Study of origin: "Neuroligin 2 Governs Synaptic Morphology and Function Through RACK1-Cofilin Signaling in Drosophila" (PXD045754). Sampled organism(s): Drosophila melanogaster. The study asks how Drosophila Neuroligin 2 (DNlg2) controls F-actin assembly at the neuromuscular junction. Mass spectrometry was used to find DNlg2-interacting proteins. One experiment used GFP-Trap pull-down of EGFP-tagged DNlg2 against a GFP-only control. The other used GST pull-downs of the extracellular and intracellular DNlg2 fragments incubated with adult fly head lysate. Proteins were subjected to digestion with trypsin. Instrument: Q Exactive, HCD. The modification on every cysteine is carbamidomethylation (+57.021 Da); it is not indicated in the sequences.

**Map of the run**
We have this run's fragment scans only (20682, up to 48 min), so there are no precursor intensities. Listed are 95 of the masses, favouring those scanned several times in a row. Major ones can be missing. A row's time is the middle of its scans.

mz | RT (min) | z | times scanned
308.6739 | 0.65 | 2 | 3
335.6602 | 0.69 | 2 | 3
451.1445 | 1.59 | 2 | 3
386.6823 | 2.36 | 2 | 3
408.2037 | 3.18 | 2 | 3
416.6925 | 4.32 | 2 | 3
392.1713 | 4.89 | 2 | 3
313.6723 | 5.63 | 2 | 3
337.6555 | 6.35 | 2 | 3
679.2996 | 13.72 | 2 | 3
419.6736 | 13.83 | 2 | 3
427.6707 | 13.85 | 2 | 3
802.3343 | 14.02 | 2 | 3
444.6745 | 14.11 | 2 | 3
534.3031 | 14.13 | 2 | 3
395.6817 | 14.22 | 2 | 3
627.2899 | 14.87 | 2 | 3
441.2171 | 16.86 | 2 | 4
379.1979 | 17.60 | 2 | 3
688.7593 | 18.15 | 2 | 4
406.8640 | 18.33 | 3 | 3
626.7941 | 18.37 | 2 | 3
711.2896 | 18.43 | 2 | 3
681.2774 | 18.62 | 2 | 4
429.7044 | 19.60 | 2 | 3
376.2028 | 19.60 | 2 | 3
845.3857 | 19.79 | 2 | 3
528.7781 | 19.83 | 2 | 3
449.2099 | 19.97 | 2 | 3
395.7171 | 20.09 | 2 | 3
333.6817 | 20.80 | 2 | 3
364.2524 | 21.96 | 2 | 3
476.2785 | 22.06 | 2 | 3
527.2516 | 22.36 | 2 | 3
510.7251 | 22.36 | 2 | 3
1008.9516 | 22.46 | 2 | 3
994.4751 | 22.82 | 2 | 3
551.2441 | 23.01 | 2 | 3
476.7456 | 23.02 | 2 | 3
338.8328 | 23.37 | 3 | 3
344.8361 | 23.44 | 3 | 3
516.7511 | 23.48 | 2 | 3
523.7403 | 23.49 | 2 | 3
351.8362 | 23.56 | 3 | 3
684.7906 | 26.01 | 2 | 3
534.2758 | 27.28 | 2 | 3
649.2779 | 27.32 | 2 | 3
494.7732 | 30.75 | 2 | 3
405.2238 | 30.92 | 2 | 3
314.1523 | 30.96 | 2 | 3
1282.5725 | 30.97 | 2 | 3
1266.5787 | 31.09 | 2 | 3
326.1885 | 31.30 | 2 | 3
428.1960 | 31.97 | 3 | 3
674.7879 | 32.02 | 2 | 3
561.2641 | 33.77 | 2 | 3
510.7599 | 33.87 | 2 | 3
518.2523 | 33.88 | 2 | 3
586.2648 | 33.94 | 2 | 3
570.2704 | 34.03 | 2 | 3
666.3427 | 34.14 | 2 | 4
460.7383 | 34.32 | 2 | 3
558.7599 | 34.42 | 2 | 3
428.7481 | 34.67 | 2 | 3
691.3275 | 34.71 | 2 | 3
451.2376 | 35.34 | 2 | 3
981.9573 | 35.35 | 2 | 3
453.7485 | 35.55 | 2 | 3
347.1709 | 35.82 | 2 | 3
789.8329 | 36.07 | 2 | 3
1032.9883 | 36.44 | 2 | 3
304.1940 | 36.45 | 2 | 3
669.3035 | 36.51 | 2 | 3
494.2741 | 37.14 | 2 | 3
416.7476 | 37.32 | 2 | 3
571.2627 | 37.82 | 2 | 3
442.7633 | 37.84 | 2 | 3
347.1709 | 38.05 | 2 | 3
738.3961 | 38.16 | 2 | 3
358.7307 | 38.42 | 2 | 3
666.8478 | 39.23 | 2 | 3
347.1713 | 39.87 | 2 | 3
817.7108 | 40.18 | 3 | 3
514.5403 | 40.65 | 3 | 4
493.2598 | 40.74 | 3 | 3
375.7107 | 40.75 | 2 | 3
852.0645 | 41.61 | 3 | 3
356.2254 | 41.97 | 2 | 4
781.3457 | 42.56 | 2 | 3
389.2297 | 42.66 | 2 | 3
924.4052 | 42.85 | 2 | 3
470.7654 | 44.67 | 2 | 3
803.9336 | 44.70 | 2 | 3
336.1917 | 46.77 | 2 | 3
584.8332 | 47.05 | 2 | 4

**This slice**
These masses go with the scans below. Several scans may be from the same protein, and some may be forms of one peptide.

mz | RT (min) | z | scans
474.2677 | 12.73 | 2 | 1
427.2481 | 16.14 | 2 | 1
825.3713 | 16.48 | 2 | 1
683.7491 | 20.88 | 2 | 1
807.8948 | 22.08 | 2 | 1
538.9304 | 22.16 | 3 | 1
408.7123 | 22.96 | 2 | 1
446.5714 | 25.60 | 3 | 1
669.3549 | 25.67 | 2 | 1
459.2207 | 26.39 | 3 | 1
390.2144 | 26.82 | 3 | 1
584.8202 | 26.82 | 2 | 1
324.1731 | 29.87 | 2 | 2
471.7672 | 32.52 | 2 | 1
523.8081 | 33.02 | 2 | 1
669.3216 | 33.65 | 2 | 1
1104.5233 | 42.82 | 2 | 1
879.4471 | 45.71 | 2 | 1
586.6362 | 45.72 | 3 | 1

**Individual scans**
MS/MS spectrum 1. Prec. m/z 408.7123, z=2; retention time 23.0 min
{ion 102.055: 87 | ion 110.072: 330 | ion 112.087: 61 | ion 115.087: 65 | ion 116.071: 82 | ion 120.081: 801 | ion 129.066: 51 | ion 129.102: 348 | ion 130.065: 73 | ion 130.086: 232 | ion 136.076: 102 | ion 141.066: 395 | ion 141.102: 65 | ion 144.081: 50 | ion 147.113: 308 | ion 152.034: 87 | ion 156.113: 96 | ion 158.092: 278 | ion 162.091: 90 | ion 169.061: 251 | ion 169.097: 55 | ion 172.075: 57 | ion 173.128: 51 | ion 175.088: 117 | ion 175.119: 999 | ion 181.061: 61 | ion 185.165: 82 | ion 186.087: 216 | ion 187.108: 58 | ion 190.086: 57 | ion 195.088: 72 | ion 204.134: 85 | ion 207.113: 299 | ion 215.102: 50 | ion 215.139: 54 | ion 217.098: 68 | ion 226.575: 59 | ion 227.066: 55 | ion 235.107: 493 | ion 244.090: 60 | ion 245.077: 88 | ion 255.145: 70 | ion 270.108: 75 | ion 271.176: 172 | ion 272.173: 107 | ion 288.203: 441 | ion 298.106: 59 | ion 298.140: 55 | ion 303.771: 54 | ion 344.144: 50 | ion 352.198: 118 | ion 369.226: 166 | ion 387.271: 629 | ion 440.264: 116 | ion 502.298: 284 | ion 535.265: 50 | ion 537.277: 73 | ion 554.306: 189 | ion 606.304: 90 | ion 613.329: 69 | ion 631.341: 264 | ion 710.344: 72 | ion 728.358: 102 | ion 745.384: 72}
Proposed peptide: ANEDVLR
Certainty: very high, 99%
Close rivals: n/a
Source protein: 2-oxoglutarate dehydrogenase, mitochondrial (Ogdh1, Q8IQQ0)
Fragment annotation: 175.119 is y1, 387.271 is y3, 288.203 is y2, 502.298 is y4, 158.092 is a2, 631.341 is y5, 169.061 is b2-NH3, 186.087 is b2, 271.176 is y2-NH3, 728.358 is y6-NH3, 102.055 is Imm-E, 745.384 is y6, 613.329 is y5-H2O, 112.087 is Imm-R-NH3, 298.106 is b3-NH3, 344.144 is EDV internal

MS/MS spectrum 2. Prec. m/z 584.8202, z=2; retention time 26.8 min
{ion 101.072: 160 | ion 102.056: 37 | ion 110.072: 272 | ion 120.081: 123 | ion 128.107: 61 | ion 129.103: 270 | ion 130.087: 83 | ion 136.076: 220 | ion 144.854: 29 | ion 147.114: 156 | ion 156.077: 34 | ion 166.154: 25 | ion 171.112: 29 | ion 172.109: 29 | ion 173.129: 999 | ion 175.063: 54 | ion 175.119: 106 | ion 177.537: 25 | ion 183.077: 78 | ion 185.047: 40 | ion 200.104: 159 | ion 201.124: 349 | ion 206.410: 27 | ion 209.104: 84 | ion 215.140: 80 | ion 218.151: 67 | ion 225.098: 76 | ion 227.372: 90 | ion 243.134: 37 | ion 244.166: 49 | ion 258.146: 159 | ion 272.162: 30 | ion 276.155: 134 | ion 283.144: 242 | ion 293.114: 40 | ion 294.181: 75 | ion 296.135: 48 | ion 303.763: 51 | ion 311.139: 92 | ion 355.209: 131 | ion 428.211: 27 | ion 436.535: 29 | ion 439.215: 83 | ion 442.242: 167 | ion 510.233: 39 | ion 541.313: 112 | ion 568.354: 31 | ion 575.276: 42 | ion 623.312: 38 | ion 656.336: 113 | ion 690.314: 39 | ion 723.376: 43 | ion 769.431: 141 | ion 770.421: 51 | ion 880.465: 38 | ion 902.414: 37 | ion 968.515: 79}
Proposed peptide: TVAQLDVSHAK
Certainty: very high, 99%
Close rivals: n/a
Source protein: Isochorismatase domain-containing protein 1 (Dmel\CG3663, Q9W127)
Fragment annotation: 173.129 is a2, 201.124 is b2, 110.072 is Imm-H, 129.103 is y1-H2O, 442.242 is y4, 101.072 is Imm-Q, 200.104 is AQ internal, 147.114 is y1, 769.431 is y7, 355.209 is y3, 656.336 is y6, 541.313 is y5, 209.104 is HA internal, 130.087 is y1-NH3, 968.515 is y9, 225.098 is SH internal, 218.151 is y2, 244.166 is a3, 296.135 is SHA internal, 880.465 is y8-NH3, 272.162 is b3, 171.112 is VA internal, 172.109 is AQ-CO internal

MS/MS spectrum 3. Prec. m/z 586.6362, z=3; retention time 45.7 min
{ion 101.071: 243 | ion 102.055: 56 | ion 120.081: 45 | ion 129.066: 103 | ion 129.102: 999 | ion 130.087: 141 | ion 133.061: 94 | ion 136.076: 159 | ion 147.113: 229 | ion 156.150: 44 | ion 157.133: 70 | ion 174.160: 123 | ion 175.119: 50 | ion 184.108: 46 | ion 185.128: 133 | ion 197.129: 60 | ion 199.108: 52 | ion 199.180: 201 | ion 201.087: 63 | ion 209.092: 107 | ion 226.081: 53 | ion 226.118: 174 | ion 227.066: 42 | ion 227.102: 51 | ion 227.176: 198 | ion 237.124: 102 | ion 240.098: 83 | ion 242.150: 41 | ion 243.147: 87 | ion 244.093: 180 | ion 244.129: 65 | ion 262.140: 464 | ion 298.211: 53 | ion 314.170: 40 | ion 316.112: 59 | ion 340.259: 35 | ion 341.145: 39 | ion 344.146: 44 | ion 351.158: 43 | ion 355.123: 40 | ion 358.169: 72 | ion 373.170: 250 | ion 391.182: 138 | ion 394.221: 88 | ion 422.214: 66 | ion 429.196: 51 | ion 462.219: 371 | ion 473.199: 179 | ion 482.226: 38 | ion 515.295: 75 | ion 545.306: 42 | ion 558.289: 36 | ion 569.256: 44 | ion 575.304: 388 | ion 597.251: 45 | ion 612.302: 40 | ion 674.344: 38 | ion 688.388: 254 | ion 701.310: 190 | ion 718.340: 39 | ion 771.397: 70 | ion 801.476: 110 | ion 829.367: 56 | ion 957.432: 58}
Proposed peptide: NKDDLDQQLILAEDK
Certainty: very high, 99%
Close rivals: n/a
Source protein: AT05857p (TrxT-RA, C8VV89)
Fragment annotation: 129.102 is y1-H2O, 262.140 is y2, 575.304 is y5, 462.219 is y4, 688.388 is y6, 373.170 is y3-H2O, 101.071 is Imm-Q, 147.113 is y1, 199.180 is LI-CO internal, 227.176 is LI internal, 701.310 is b6, 244.093 is DQ internal, 473.199 is b4, 226.118 is b2-NH3, 130.087 is y1-NH3, 391.182 is y3, 185.128 is LA internal, 801.476 is y7, 243.147 is b2, 358.169 is b3, 157.133 is LA-CO internal, 244.129 is y2-H2O, 201.087 is AE internal, 316.112 is AED internal, 957.432 is b8, 102.055 is Imm-E, 829.367 is b7, 298.211 is ILA internal, 429.196 is LAED internal, 569.256 is b5-NH3, 344.146 is DDL internal, 351.158 is b6^2+, 242.150 is QL internal, 314.170 is LAE internal, 341.145 is b3-NH3, 340.259 is LIL internal

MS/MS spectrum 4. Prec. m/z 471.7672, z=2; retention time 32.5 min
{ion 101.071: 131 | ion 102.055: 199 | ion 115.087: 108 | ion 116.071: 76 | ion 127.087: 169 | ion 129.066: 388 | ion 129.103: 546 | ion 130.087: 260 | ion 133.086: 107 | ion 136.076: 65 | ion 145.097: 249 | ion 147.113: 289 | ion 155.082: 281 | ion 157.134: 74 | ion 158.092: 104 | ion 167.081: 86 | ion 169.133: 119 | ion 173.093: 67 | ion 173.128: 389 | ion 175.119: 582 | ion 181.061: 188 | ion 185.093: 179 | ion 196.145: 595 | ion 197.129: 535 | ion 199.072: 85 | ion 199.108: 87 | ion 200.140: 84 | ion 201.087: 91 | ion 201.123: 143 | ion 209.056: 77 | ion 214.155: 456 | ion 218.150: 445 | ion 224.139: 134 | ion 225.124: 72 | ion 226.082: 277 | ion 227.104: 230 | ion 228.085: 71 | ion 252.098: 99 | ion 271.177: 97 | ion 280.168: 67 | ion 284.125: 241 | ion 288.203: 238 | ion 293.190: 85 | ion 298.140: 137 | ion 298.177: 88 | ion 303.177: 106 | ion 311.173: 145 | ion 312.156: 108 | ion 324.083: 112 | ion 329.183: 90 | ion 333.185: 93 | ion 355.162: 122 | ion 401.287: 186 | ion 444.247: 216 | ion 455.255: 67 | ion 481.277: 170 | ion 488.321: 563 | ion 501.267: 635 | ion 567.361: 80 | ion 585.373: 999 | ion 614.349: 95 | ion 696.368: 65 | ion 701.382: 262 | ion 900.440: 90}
Proposed peptide: QISLGPEAK
Certainty: very high, 99%
Close rivals: n/a
Source protein: GEO09167p1 (Nph, Q9VAC4)
Fragment annotation: 501.267 is y5, 129.103 is y1-H2O, 214.155 is a2, 218.150 is y2, 147.113 is y1, 701.382 is y7, 130.087 is y1-NH3, 284.125 is GPE internal, 444.247 is y4, 102.055 is Imm-E, 481.277 is b5-H2O, 311.173 is b3-H2O, 201.123 is y2-NH3, 298.140 is PEA internal, 224.139 is b2-H2O, 101.071 is a1, 355.162 is GPEA internal, 312.156 is b3-NH3, 614.349 is y6, 329.183 is b3, 200.140 is y2-H2O, 225.124 is b2-NH3

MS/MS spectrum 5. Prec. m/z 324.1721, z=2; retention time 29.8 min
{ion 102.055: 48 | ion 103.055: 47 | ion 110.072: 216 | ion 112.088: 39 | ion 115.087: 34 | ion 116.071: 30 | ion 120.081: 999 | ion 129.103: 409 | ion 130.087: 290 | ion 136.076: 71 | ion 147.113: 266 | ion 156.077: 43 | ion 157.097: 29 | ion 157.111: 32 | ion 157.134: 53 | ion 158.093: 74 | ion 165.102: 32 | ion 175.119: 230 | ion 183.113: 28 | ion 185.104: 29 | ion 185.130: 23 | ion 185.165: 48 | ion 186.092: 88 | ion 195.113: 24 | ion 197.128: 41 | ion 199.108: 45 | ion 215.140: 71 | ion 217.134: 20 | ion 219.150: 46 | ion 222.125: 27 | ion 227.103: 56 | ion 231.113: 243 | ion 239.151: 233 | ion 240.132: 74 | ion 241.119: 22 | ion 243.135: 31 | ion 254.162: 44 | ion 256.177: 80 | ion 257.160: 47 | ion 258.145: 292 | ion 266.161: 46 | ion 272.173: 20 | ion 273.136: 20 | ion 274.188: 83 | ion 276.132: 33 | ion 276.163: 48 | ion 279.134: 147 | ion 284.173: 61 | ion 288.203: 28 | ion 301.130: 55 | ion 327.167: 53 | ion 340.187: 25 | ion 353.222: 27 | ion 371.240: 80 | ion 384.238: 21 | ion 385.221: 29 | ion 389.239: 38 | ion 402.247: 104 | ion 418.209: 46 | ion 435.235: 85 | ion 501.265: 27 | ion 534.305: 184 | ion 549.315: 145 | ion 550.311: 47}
Proposed peptide: no peptide assigned

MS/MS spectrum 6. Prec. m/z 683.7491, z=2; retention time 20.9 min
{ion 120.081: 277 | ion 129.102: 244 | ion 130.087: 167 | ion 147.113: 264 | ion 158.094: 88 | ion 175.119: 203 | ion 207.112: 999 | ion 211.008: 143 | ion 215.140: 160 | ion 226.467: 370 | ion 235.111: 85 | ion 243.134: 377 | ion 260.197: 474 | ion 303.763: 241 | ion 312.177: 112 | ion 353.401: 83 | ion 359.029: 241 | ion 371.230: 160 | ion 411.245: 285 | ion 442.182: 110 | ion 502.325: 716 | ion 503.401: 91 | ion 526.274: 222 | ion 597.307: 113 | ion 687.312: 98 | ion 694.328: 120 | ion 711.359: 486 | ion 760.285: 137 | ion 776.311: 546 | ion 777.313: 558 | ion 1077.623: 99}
Proposed peptide: none found

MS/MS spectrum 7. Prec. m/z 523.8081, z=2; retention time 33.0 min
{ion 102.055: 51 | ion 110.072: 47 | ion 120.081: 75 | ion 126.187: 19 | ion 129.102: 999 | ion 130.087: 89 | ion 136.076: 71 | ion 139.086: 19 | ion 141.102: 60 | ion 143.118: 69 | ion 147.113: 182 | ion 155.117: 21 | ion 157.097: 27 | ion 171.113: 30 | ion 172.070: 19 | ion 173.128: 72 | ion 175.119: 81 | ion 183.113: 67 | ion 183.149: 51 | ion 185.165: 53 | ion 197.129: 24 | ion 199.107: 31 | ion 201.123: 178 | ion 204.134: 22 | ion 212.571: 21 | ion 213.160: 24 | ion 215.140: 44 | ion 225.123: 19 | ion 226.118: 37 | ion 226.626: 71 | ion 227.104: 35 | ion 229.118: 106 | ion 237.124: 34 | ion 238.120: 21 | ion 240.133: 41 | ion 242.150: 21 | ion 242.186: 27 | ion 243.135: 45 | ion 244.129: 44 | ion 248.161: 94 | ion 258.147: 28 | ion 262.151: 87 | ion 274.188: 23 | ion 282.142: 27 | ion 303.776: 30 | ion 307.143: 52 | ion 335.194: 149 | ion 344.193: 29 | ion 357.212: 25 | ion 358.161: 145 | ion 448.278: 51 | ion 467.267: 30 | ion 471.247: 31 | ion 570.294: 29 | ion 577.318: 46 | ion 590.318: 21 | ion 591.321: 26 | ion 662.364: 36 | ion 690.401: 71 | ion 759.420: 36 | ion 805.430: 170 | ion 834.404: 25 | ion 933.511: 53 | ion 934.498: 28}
Proposed peptide: IKDLELSTK
Certainty: very high, 99%
Close rivals: n/a
Source protein: RH13070p (mRpS28, Q8SX15)
Fragment annotation: 129.102 is y1-H2O, 147.113 is y1, 805.430 is y7, 335.194 is y3, 358.161 is DLE internal, 248.161 is y2, 130.087 is y1-NH3, 690.401 is y6, 933.511 is y8, 102.055 is Imm-E, 448.278 is y4, 577.318 is y5, 471.247 is DLEL internal, 467.267 is y8^2+, 242.186 is b2, 357.212 is b3

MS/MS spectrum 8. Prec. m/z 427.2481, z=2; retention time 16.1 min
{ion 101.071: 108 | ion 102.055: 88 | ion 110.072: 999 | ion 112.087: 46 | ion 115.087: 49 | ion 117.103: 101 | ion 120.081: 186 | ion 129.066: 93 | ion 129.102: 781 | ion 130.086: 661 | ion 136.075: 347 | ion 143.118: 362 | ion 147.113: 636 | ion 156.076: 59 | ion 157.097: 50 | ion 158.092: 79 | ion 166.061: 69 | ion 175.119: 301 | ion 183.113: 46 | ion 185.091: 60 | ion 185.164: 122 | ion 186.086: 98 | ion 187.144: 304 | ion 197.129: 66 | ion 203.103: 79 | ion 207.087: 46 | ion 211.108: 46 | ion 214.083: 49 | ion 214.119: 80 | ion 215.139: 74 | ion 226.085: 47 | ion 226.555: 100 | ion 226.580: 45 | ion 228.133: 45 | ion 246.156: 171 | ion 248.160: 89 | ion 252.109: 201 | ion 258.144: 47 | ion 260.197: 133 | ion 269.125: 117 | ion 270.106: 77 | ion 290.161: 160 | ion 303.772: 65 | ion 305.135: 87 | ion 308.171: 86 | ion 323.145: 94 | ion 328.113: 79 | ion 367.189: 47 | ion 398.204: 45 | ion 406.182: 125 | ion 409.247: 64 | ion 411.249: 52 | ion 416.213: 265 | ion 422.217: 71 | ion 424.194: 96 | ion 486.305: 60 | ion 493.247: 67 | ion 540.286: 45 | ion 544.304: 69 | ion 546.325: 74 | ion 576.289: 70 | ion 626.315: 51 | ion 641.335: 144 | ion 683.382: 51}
Proposed peptide: GLHNATIK
Certainty: very high, 99%
Close rivals: n/a
Source protein: Cyclope, isoform A (cype, Q9VMS1)
Fragment annotation: 110.072 is Imm-H, 129.102 is y1-H2O, 130.086 is y1-NH3, 147.113 is y1, 143.118 is a2, 290.161 is b3-H2O, 260.197 is y2, 424.194 is HNAT internal, 323.145 is HNA internal, 308.171 is b3, 546.325 is y5, 422.217 is b4, 576.289 is b6-H2O, 493.247 is b5, 683.382 is y6

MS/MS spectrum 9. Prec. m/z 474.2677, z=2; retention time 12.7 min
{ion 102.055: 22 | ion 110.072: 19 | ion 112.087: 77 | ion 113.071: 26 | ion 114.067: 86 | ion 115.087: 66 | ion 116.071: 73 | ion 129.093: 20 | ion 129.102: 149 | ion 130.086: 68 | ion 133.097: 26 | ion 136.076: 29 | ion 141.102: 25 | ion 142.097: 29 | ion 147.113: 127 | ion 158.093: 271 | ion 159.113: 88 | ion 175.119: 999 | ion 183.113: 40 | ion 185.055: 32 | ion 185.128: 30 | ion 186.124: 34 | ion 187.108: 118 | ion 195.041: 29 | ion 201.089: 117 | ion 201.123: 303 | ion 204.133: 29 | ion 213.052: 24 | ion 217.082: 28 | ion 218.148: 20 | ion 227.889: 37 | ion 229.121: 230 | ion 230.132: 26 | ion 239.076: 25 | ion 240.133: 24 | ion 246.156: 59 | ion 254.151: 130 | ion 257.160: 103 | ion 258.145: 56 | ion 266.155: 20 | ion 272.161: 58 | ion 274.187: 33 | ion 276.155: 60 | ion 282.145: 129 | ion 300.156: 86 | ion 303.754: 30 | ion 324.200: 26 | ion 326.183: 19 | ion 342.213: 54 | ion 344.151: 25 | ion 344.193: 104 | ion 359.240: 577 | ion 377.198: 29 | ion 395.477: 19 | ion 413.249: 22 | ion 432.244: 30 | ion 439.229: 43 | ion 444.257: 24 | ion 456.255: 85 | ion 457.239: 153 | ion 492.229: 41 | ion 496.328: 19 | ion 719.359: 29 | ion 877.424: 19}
Proposed peptide: no peptide assigned

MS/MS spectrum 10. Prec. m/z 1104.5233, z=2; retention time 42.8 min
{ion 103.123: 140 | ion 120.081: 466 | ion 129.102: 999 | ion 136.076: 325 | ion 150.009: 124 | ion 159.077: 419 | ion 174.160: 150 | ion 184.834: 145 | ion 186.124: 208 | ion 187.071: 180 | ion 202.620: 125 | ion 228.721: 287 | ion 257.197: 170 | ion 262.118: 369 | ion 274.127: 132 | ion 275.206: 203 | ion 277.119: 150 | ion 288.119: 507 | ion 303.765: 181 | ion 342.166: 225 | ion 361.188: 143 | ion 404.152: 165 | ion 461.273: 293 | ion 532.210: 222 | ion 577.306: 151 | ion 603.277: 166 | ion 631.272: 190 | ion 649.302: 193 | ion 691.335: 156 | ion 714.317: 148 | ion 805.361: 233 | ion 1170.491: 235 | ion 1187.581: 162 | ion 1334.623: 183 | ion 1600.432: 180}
Proposed peptide: TGEFNVVQAETNINDDGEKK
Certainty: high, 90%
Close rivals: n/a
Source protein: GEO09167p1 (Nph, Q9VAC4)
Fragment annotation: 129.102 is y1-H2O, 288.119 is b3, 120.081 is Imm-F, 159.077 is b2, 461.273 is y4, 805.361 is y7, 532.210 is b5-NH3, 275.206 is y2, 631.272 is b6-NH3, 257.197 is y2-H2O, 691.335 is y6, 361.188 is FNV internal

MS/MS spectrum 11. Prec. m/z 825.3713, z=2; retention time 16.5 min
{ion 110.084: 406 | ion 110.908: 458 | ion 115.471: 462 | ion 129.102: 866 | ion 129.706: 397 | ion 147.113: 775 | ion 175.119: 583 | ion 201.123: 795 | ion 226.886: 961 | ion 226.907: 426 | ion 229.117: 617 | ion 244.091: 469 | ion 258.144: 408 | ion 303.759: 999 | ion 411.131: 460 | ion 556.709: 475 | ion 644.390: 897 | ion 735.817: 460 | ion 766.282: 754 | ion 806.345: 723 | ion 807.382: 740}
Proposed peptide: no reliable match

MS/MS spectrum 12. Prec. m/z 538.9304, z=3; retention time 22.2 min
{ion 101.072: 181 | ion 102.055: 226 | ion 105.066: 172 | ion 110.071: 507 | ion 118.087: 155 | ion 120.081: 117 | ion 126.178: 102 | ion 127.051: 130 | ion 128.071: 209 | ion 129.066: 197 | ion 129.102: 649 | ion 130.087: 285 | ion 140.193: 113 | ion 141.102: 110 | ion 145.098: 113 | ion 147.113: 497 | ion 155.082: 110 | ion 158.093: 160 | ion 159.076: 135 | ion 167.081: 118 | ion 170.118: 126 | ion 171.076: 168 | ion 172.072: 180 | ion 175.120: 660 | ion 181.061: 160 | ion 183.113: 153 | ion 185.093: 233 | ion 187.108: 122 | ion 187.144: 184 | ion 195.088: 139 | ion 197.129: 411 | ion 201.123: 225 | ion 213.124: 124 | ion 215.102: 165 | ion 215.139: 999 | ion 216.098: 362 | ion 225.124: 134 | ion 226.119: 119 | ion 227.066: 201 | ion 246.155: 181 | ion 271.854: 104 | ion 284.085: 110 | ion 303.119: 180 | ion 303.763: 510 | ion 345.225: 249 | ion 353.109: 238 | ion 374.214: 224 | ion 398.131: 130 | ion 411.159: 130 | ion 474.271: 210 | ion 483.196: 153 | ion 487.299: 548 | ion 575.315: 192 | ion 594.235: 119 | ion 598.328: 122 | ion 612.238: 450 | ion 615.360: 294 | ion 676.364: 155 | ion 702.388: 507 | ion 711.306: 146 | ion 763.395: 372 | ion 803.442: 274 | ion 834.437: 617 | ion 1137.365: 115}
Proposed peptide: NSHGSEVTTSQLQAR
Certainty: very high, 99%
Close rivals: n/a
Source protein: Large ribosomal subunit protein mL37 (CG6547-RA, B3DNM7)
Fragment annotation: 175.120 is y1, 487.299 is y4, 110.071 is Imm-H, 702.388 is y6, 612.238 is b6, 615.360 is y5, 803.442 is y7, 102.055 is Imm-E, 374.214 is y3, 101.072 is Imm-Q, 246.155 is y2, 158.093 is y1-NH3, 483.196 is b5, 711.306 is b7, 598.328 is y5-NH3, 594.235 is b6-H2O
Probably mixed in: EIASTTEAVR [z=2] - 345.225 is y3, 474.271 is y4, 575.315 is y5, 676.364 is y6, 763.395 is y7, 834.437 is y8

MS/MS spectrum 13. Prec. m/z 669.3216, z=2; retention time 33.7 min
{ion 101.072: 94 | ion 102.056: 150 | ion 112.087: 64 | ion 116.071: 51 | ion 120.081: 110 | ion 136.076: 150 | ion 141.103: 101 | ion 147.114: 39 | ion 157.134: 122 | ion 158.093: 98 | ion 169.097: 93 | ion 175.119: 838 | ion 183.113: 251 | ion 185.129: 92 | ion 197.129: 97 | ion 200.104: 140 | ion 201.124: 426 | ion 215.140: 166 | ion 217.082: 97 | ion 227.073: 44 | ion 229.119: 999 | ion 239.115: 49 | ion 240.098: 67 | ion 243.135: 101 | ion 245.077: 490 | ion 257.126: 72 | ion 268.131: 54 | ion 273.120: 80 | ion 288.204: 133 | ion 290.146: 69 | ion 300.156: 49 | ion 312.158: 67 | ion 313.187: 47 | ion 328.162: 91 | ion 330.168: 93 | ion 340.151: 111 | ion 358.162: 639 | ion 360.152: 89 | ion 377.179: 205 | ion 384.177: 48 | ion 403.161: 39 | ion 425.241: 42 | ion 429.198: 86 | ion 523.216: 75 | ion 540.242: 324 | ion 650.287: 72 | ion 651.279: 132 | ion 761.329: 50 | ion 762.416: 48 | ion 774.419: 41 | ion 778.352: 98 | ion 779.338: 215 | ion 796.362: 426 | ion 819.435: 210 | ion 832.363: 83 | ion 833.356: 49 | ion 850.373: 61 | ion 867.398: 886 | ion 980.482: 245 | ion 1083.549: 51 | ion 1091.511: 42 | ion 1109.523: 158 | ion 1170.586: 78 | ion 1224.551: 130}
Proposed peptide: LDELAQQYSDR
Certainty: very high, 99%
Close rivals: n/a
Source protein: AT05857p (TrxT-RA, C8VV89)
Fragment annotation: 229.119 is b2, 867.398 is y7, 175.119 is y1, 358.162 is b3, 245.077 is DE internal, 796.362 is y6, 201.124 is a2, 540.242 is y4, 980.482 is y8, 779.338 is y6-NH3, 377.179 is y3, 215.140 is EL-CO internal, 1109.523 is y9, 102.056 is Imm-E, 136.076 is Imm-Y, 200.104 is AQ internal, 651.279 is y5-NH3, 1224.551 is y10, 157.134 is LA-CO internal, 340.151 is b3-H2O, 243.135 is EL internal, 158.093 is y1-NH3, 778.352 is y6-H2O, 217.082 is DE-CO internal, 101.072 is Imm-Q, 330.168 is a3, 185.129 is LA internal, 328.162 is AQQ internal, 360.152 is y3-NH3, 429.198 is DELA internal, 273.120 is y2-NH3, 523.216 is y4-NH3, 650.287 is y5-H2O, 257.126 is QQ internal, 290.146 is y2, 112.087 is Imm-R-NH3, 850.373 is y7-NH3, 313.187 is LAQ internal, 1091.511 is y9-H2O
Probably mixed in: APSTYGGGLSVSSR [z=2] - 169.097 is b2, 762.416 is y8, 819.435 is y9, 1083.549 is y11, 1170.586 is y12

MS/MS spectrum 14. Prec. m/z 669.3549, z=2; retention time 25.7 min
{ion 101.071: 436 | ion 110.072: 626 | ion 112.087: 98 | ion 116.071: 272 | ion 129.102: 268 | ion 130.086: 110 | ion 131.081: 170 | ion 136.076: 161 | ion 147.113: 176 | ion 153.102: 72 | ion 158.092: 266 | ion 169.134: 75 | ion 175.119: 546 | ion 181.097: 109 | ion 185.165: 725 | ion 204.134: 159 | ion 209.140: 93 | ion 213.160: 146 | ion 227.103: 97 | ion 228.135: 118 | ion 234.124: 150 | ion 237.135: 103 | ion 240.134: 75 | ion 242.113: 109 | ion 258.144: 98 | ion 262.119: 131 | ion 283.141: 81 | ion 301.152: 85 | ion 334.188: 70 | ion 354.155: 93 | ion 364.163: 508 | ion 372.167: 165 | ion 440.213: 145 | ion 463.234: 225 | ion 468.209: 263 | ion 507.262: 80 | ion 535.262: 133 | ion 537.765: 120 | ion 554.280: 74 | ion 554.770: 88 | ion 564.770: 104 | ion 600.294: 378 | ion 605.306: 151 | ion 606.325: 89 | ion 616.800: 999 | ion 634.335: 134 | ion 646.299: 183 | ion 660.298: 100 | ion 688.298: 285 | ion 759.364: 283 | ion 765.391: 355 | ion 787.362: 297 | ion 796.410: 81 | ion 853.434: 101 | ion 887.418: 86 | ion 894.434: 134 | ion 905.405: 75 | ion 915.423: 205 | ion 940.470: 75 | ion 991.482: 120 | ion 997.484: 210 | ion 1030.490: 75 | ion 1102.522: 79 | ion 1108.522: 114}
Proposed peptide: LVQGSGPVHVCGK
Certainty: very high, 99%
Close rivals: n/a
Source protein: GEO09167p1 (Nph, Q9VAC4)
Fragment annotation: 185.165 is a2, 110.072 is Imm-H, 364.163 is y3, 101.071 is Imm-Q, 600.294 is y5, 129.102 is y1-H2O, 463.234 is y4, 997.484 is y10, 147.113 is y1, 204.134 is y2, 213.160 is b2, 1108.522 is y11-NH3, 130.086 is y1-NH3, 242.113 is SGP internal, 853.434 is y8, 554.770 is y11-NH3^2+, 796.410 is y7, 940.470 is y9, 554.280 is y11-H2O^2+, 334.188 is PVH internal

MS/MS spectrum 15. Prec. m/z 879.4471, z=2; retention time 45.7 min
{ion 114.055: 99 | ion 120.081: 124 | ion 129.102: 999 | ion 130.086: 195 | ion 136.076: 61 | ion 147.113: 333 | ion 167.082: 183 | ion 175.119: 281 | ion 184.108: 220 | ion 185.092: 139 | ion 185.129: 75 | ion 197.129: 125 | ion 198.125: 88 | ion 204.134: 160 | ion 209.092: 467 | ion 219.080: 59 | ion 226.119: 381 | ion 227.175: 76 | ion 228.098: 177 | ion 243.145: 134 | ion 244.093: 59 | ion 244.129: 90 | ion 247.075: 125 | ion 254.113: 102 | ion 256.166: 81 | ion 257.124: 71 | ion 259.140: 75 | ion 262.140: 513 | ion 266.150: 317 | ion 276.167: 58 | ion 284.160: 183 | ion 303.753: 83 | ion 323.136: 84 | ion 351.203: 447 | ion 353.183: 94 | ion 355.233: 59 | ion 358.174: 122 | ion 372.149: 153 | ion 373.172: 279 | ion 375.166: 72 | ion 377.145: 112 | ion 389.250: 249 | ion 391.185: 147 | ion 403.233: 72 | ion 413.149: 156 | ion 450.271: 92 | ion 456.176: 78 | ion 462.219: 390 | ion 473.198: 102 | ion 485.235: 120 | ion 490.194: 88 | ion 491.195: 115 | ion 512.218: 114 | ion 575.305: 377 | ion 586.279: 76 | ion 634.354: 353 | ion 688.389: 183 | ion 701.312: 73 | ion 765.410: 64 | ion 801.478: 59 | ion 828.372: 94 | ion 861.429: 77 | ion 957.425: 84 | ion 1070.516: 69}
The same neutral mass as scan 3, at another charge and at about the same time. The peaks in common include that scan's b8, y1, y2, y3, y4, y5, y6 and y7.
Proposed peptide: NKDDLDQQLILAEDK
Certainty: very high, 99%
Close rivals: n/a
Source protein: AT05857p (TrxT-RA, C8VV89)
Fragment annotation: 129.102 is y1-H2O, 262.140 is y2, 462.219 is y4, 226.119 is b2-NH3, 575.305 is y5, 634.354 is y11-H2O^2+, 147.113 is y1, 373.172 is y3-H2O, 130.086 is y1-NH3, 688.389 is y6, 372.149 is DQQ internal, 391.185 is y3, 243.145 is b2, 358.174 is b3, 485.235 is LDQQ internal, 473.198 is b4, 244.129 is y2-H2O, 957.425 is b8, 456.176 is b4-NH3, 586.279 is b5, 701.312 is b6, 1070.516 is b9, 355.233 is QLI internal, 801.478 is y7

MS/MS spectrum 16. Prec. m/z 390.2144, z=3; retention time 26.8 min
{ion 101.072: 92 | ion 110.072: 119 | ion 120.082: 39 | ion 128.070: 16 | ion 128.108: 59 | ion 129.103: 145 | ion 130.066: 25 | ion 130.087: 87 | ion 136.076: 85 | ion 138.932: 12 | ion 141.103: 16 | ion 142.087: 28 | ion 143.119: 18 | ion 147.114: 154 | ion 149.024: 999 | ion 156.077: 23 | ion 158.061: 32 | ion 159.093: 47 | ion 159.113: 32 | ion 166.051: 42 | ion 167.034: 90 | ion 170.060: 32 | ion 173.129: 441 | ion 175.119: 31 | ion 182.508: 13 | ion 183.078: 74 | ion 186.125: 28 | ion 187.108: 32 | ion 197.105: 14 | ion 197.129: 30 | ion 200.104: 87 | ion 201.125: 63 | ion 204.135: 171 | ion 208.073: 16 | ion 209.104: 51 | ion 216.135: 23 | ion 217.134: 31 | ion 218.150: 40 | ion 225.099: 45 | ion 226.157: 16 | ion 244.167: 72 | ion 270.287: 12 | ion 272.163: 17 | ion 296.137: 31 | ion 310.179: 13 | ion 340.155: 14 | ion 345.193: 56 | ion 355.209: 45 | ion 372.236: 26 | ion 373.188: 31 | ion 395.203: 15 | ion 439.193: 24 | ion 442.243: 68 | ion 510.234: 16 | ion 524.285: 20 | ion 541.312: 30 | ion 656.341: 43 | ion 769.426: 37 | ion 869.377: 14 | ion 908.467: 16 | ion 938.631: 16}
The same neutral mass as scan 2, in a different charge state and at about the same time. Shared peaks include scan 2's b3, y1, y2, y3, y4, y5, y6 and y7.
Proposed peptide: TVAQLDVSHAK
Certainty: very high, 99%
Close rivals: n/a
Source protein: Isochorismatase domain-containing protein 1 (Dmel\CG3663, Q9W127)
Fragment annotation: 173.129 is a2, 147.114 is y1, 129.103 is y1-H2O, 110.072 is Imm-H, 101.072 is Imm-Q, 130.087 is y1-NH3, 244.167 is a3, 442.243 is y4, 201.125 is b2, 355.209 is y3, 656.341 is y6, 218.150 is y2, 769.426 is y7, 296.137 is SHA internal, 541.312 is y5, 439.193 is DVSH internal, 524.285 is y5-NH3, 272.163 is b3, 395.203 is VSHA internal

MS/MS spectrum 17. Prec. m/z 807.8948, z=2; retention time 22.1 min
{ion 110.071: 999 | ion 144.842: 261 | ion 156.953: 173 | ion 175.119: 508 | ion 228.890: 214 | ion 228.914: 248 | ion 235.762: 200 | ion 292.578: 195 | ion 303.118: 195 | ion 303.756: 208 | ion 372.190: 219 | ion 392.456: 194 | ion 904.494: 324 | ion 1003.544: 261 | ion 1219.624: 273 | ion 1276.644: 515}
Proposed peptide: NSHGSEVTTSQLQAR
Certainty: high, 90%
Close rivals: n/a
Source protein: Large ribosomal subunit protein mL37 (CG6547-RA, B3DNM7)
Fragment annotation: 110.071 is Imm-H, 1276.644 is y12, 175.119 is y1, 904.494 is y8, 1219.624 is y11, 1003.544 is y9

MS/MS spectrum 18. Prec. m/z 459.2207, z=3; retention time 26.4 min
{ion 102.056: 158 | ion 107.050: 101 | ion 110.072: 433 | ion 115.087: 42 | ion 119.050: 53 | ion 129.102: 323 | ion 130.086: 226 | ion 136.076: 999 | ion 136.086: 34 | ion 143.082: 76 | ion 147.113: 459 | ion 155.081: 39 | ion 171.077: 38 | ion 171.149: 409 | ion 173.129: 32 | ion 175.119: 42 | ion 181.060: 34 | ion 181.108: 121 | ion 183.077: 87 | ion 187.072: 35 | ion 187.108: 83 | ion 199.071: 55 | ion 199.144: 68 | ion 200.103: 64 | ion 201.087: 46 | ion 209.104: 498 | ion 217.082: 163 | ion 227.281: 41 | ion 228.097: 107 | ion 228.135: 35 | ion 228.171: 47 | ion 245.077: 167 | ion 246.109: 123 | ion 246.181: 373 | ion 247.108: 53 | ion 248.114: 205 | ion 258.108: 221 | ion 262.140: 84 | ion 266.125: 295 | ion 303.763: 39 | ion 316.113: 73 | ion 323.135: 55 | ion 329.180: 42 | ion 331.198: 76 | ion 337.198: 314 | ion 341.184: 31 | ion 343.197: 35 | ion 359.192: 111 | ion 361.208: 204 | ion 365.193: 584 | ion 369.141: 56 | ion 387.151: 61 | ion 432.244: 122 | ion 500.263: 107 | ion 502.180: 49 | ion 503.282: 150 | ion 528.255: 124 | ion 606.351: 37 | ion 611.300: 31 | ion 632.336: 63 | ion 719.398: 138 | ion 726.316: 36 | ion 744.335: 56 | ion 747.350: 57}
Proposed peptide: HAGVYTDEAADVK
Certainty: very high, 99%
Close rivals: n/a
Source protein: AT05857p (TrxT-RA, C8VV89)
Fragment annotation: 136.076 is Imm-Y, 365.193 is b4, 209.104 is b2, 147.113 is y1, 110.072 is Imm-H, 246.181 is y2, 129.102 is y1-H2O, 337.198 is a4, 266.125 is b3, 130.086 is y1-NH3, 258.108 is AAD internal, 248.114 is b3-H2O, 361.208 is y3, 245.077 is DE internal, 217.082 is TD internal, 102.056 is Imm-E, 503.282 is y5, 528.255 is b5, 432.244 is y4, 181.108 is y3^2+, 500.263 is a5, 183.077 is EA-H2O internal, 143.082 is AA internal, 316.113 is DEA internal, 387.151 is DEAA internal, 747.350 is y7, 744.335 is b7, 199.071 is TD-H2O internal, 228.171 is y2-H2O, 201.087 is EA internal, 115.087 is AA-CO internal, 726.316 is b7-H2O, 187.072 is AD internal, 343.197 is y3-H2O, 228.135 is AGV internal, 611.300 is b6-H2O

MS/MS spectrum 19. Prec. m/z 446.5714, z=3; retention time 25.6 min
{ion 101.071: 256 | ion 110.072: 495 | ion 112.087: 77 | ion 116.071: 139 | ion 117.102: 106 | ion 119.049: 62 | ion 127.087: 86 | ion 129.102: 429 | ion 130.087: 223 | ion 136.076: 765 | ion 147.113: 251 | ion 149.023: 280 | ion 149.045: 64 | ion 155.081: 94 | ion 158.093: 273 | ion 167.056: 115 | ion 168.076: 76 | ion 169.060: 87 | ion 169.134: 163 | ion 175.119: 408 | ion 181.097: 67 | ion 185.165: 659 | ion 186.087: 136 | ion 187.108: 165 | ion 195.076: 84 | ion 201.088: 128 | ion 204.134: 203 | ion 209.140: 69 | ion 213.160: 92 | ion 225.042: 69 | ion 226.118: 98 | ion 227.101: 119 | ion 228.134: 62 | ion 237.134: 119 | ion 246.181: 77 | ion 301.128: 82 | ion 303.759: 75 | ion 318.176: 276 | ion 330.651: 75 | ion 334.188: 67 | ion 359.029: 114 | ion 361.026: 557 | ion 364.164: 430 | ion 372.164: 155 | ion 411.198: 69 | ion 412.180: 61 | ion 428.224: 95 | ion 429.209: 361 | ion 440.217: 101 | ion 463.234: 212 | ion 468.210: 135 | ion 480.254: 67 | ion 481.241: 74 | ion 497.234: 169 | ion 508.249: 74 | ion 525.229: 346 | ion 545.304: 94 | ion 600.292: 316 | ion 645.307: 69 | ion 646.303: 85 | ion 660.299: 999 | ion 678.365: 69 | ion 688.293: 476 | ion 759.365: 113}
The same neutral mass as scan 14, in a different charge state and at about the same time. The peaks in common include that scan's b2, y1, y2, y3, y4 and y5.
Proposed peptide: LVQGSGPVHVCGK
Certainty: very high, 99%
Close rivals: n/a
Source protein: GEO09167p1 (Nph, Q9VAC4)
Fragment annotation: 185.165 is a2, 110.072 is Imm-H, 364.164 is y3, 129.102 is y1-H2O, 600.292 is y5, 101.071 is Imm-Q, 147.113 is y1, 130.087 is y1-NH3, 463.234 is y4, 204.134 is y2, 187.108 is y2-NH3, 213.160 is b2, 334.188 is PVH internal

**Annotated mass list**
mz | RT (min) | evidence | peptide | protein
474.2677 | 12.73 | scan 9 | not assigned | -
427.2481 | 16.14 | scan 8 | GLHNATIK | cype
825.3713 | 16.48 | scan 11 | not assigned | -
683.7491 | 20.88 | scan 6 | not assigned | -
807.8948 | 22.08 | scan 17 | NSHGSEVTTSQLQAR | Large ribosomal subunit protein mL37 (B3DNM7)
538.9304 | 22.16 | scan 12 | NSHGSEVTTSQLQAR | Large ribosomal subunit protein mL37 (B3DNM7)
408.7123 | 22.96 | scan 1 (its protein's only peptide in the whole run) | ANEDVLR | Ogdh1 (rests on one peptide)
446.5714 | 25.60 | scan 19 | LVQGSGPVHVCGK | Nph
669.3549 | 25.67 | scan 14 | LVQGSGPVHVCGK | Nph
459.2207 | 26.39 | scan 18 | HAGVYTDEAADVK | TrxT-RA
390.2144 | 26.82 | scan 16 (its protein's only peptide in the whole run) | TVAQLDVSHAK | Isochorismatase domain-containing protein 1 (Q9W127) (rests on one peptide)
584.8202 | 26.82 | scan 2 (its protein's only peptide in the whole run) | TVAQLDVSHAK | Isochorismatase domain-containing protein 1 (Q9W127) (rests on one peptide)
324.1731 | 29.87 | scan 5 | not assigned | -
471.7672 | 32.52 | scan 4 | QISLGPEAK | Nph
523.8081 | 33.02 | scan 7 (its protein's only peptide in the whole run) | IKDLELSTK | mRpS28 (rests on one peptide)
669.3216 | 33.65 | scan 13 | LDELAQQYSDR | TrxT-RA
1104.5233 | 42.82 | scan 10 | TGEFNVVQAETNINDDGEKK | Nph
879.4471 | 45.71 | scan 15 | NKDDLDQQLILAEDK | TrxT-RA
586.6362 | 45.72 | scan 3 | NKDDLDQQLILAEDK | TrxT-RA

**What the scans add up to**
- Scans 3, 13, 15 and 18: 3 peptides of AT05857p (TrxT-RA, C8VV89). These scans cover residues 21-35, 56-66 and 119-131 of its 171 residues.
- Scans 4, 10, 14 and 19: 3 peptides of GEO09167p1 (Nph, Q9VAC4). These scans cover residues 40-68 and 100-112 of its 156 residues.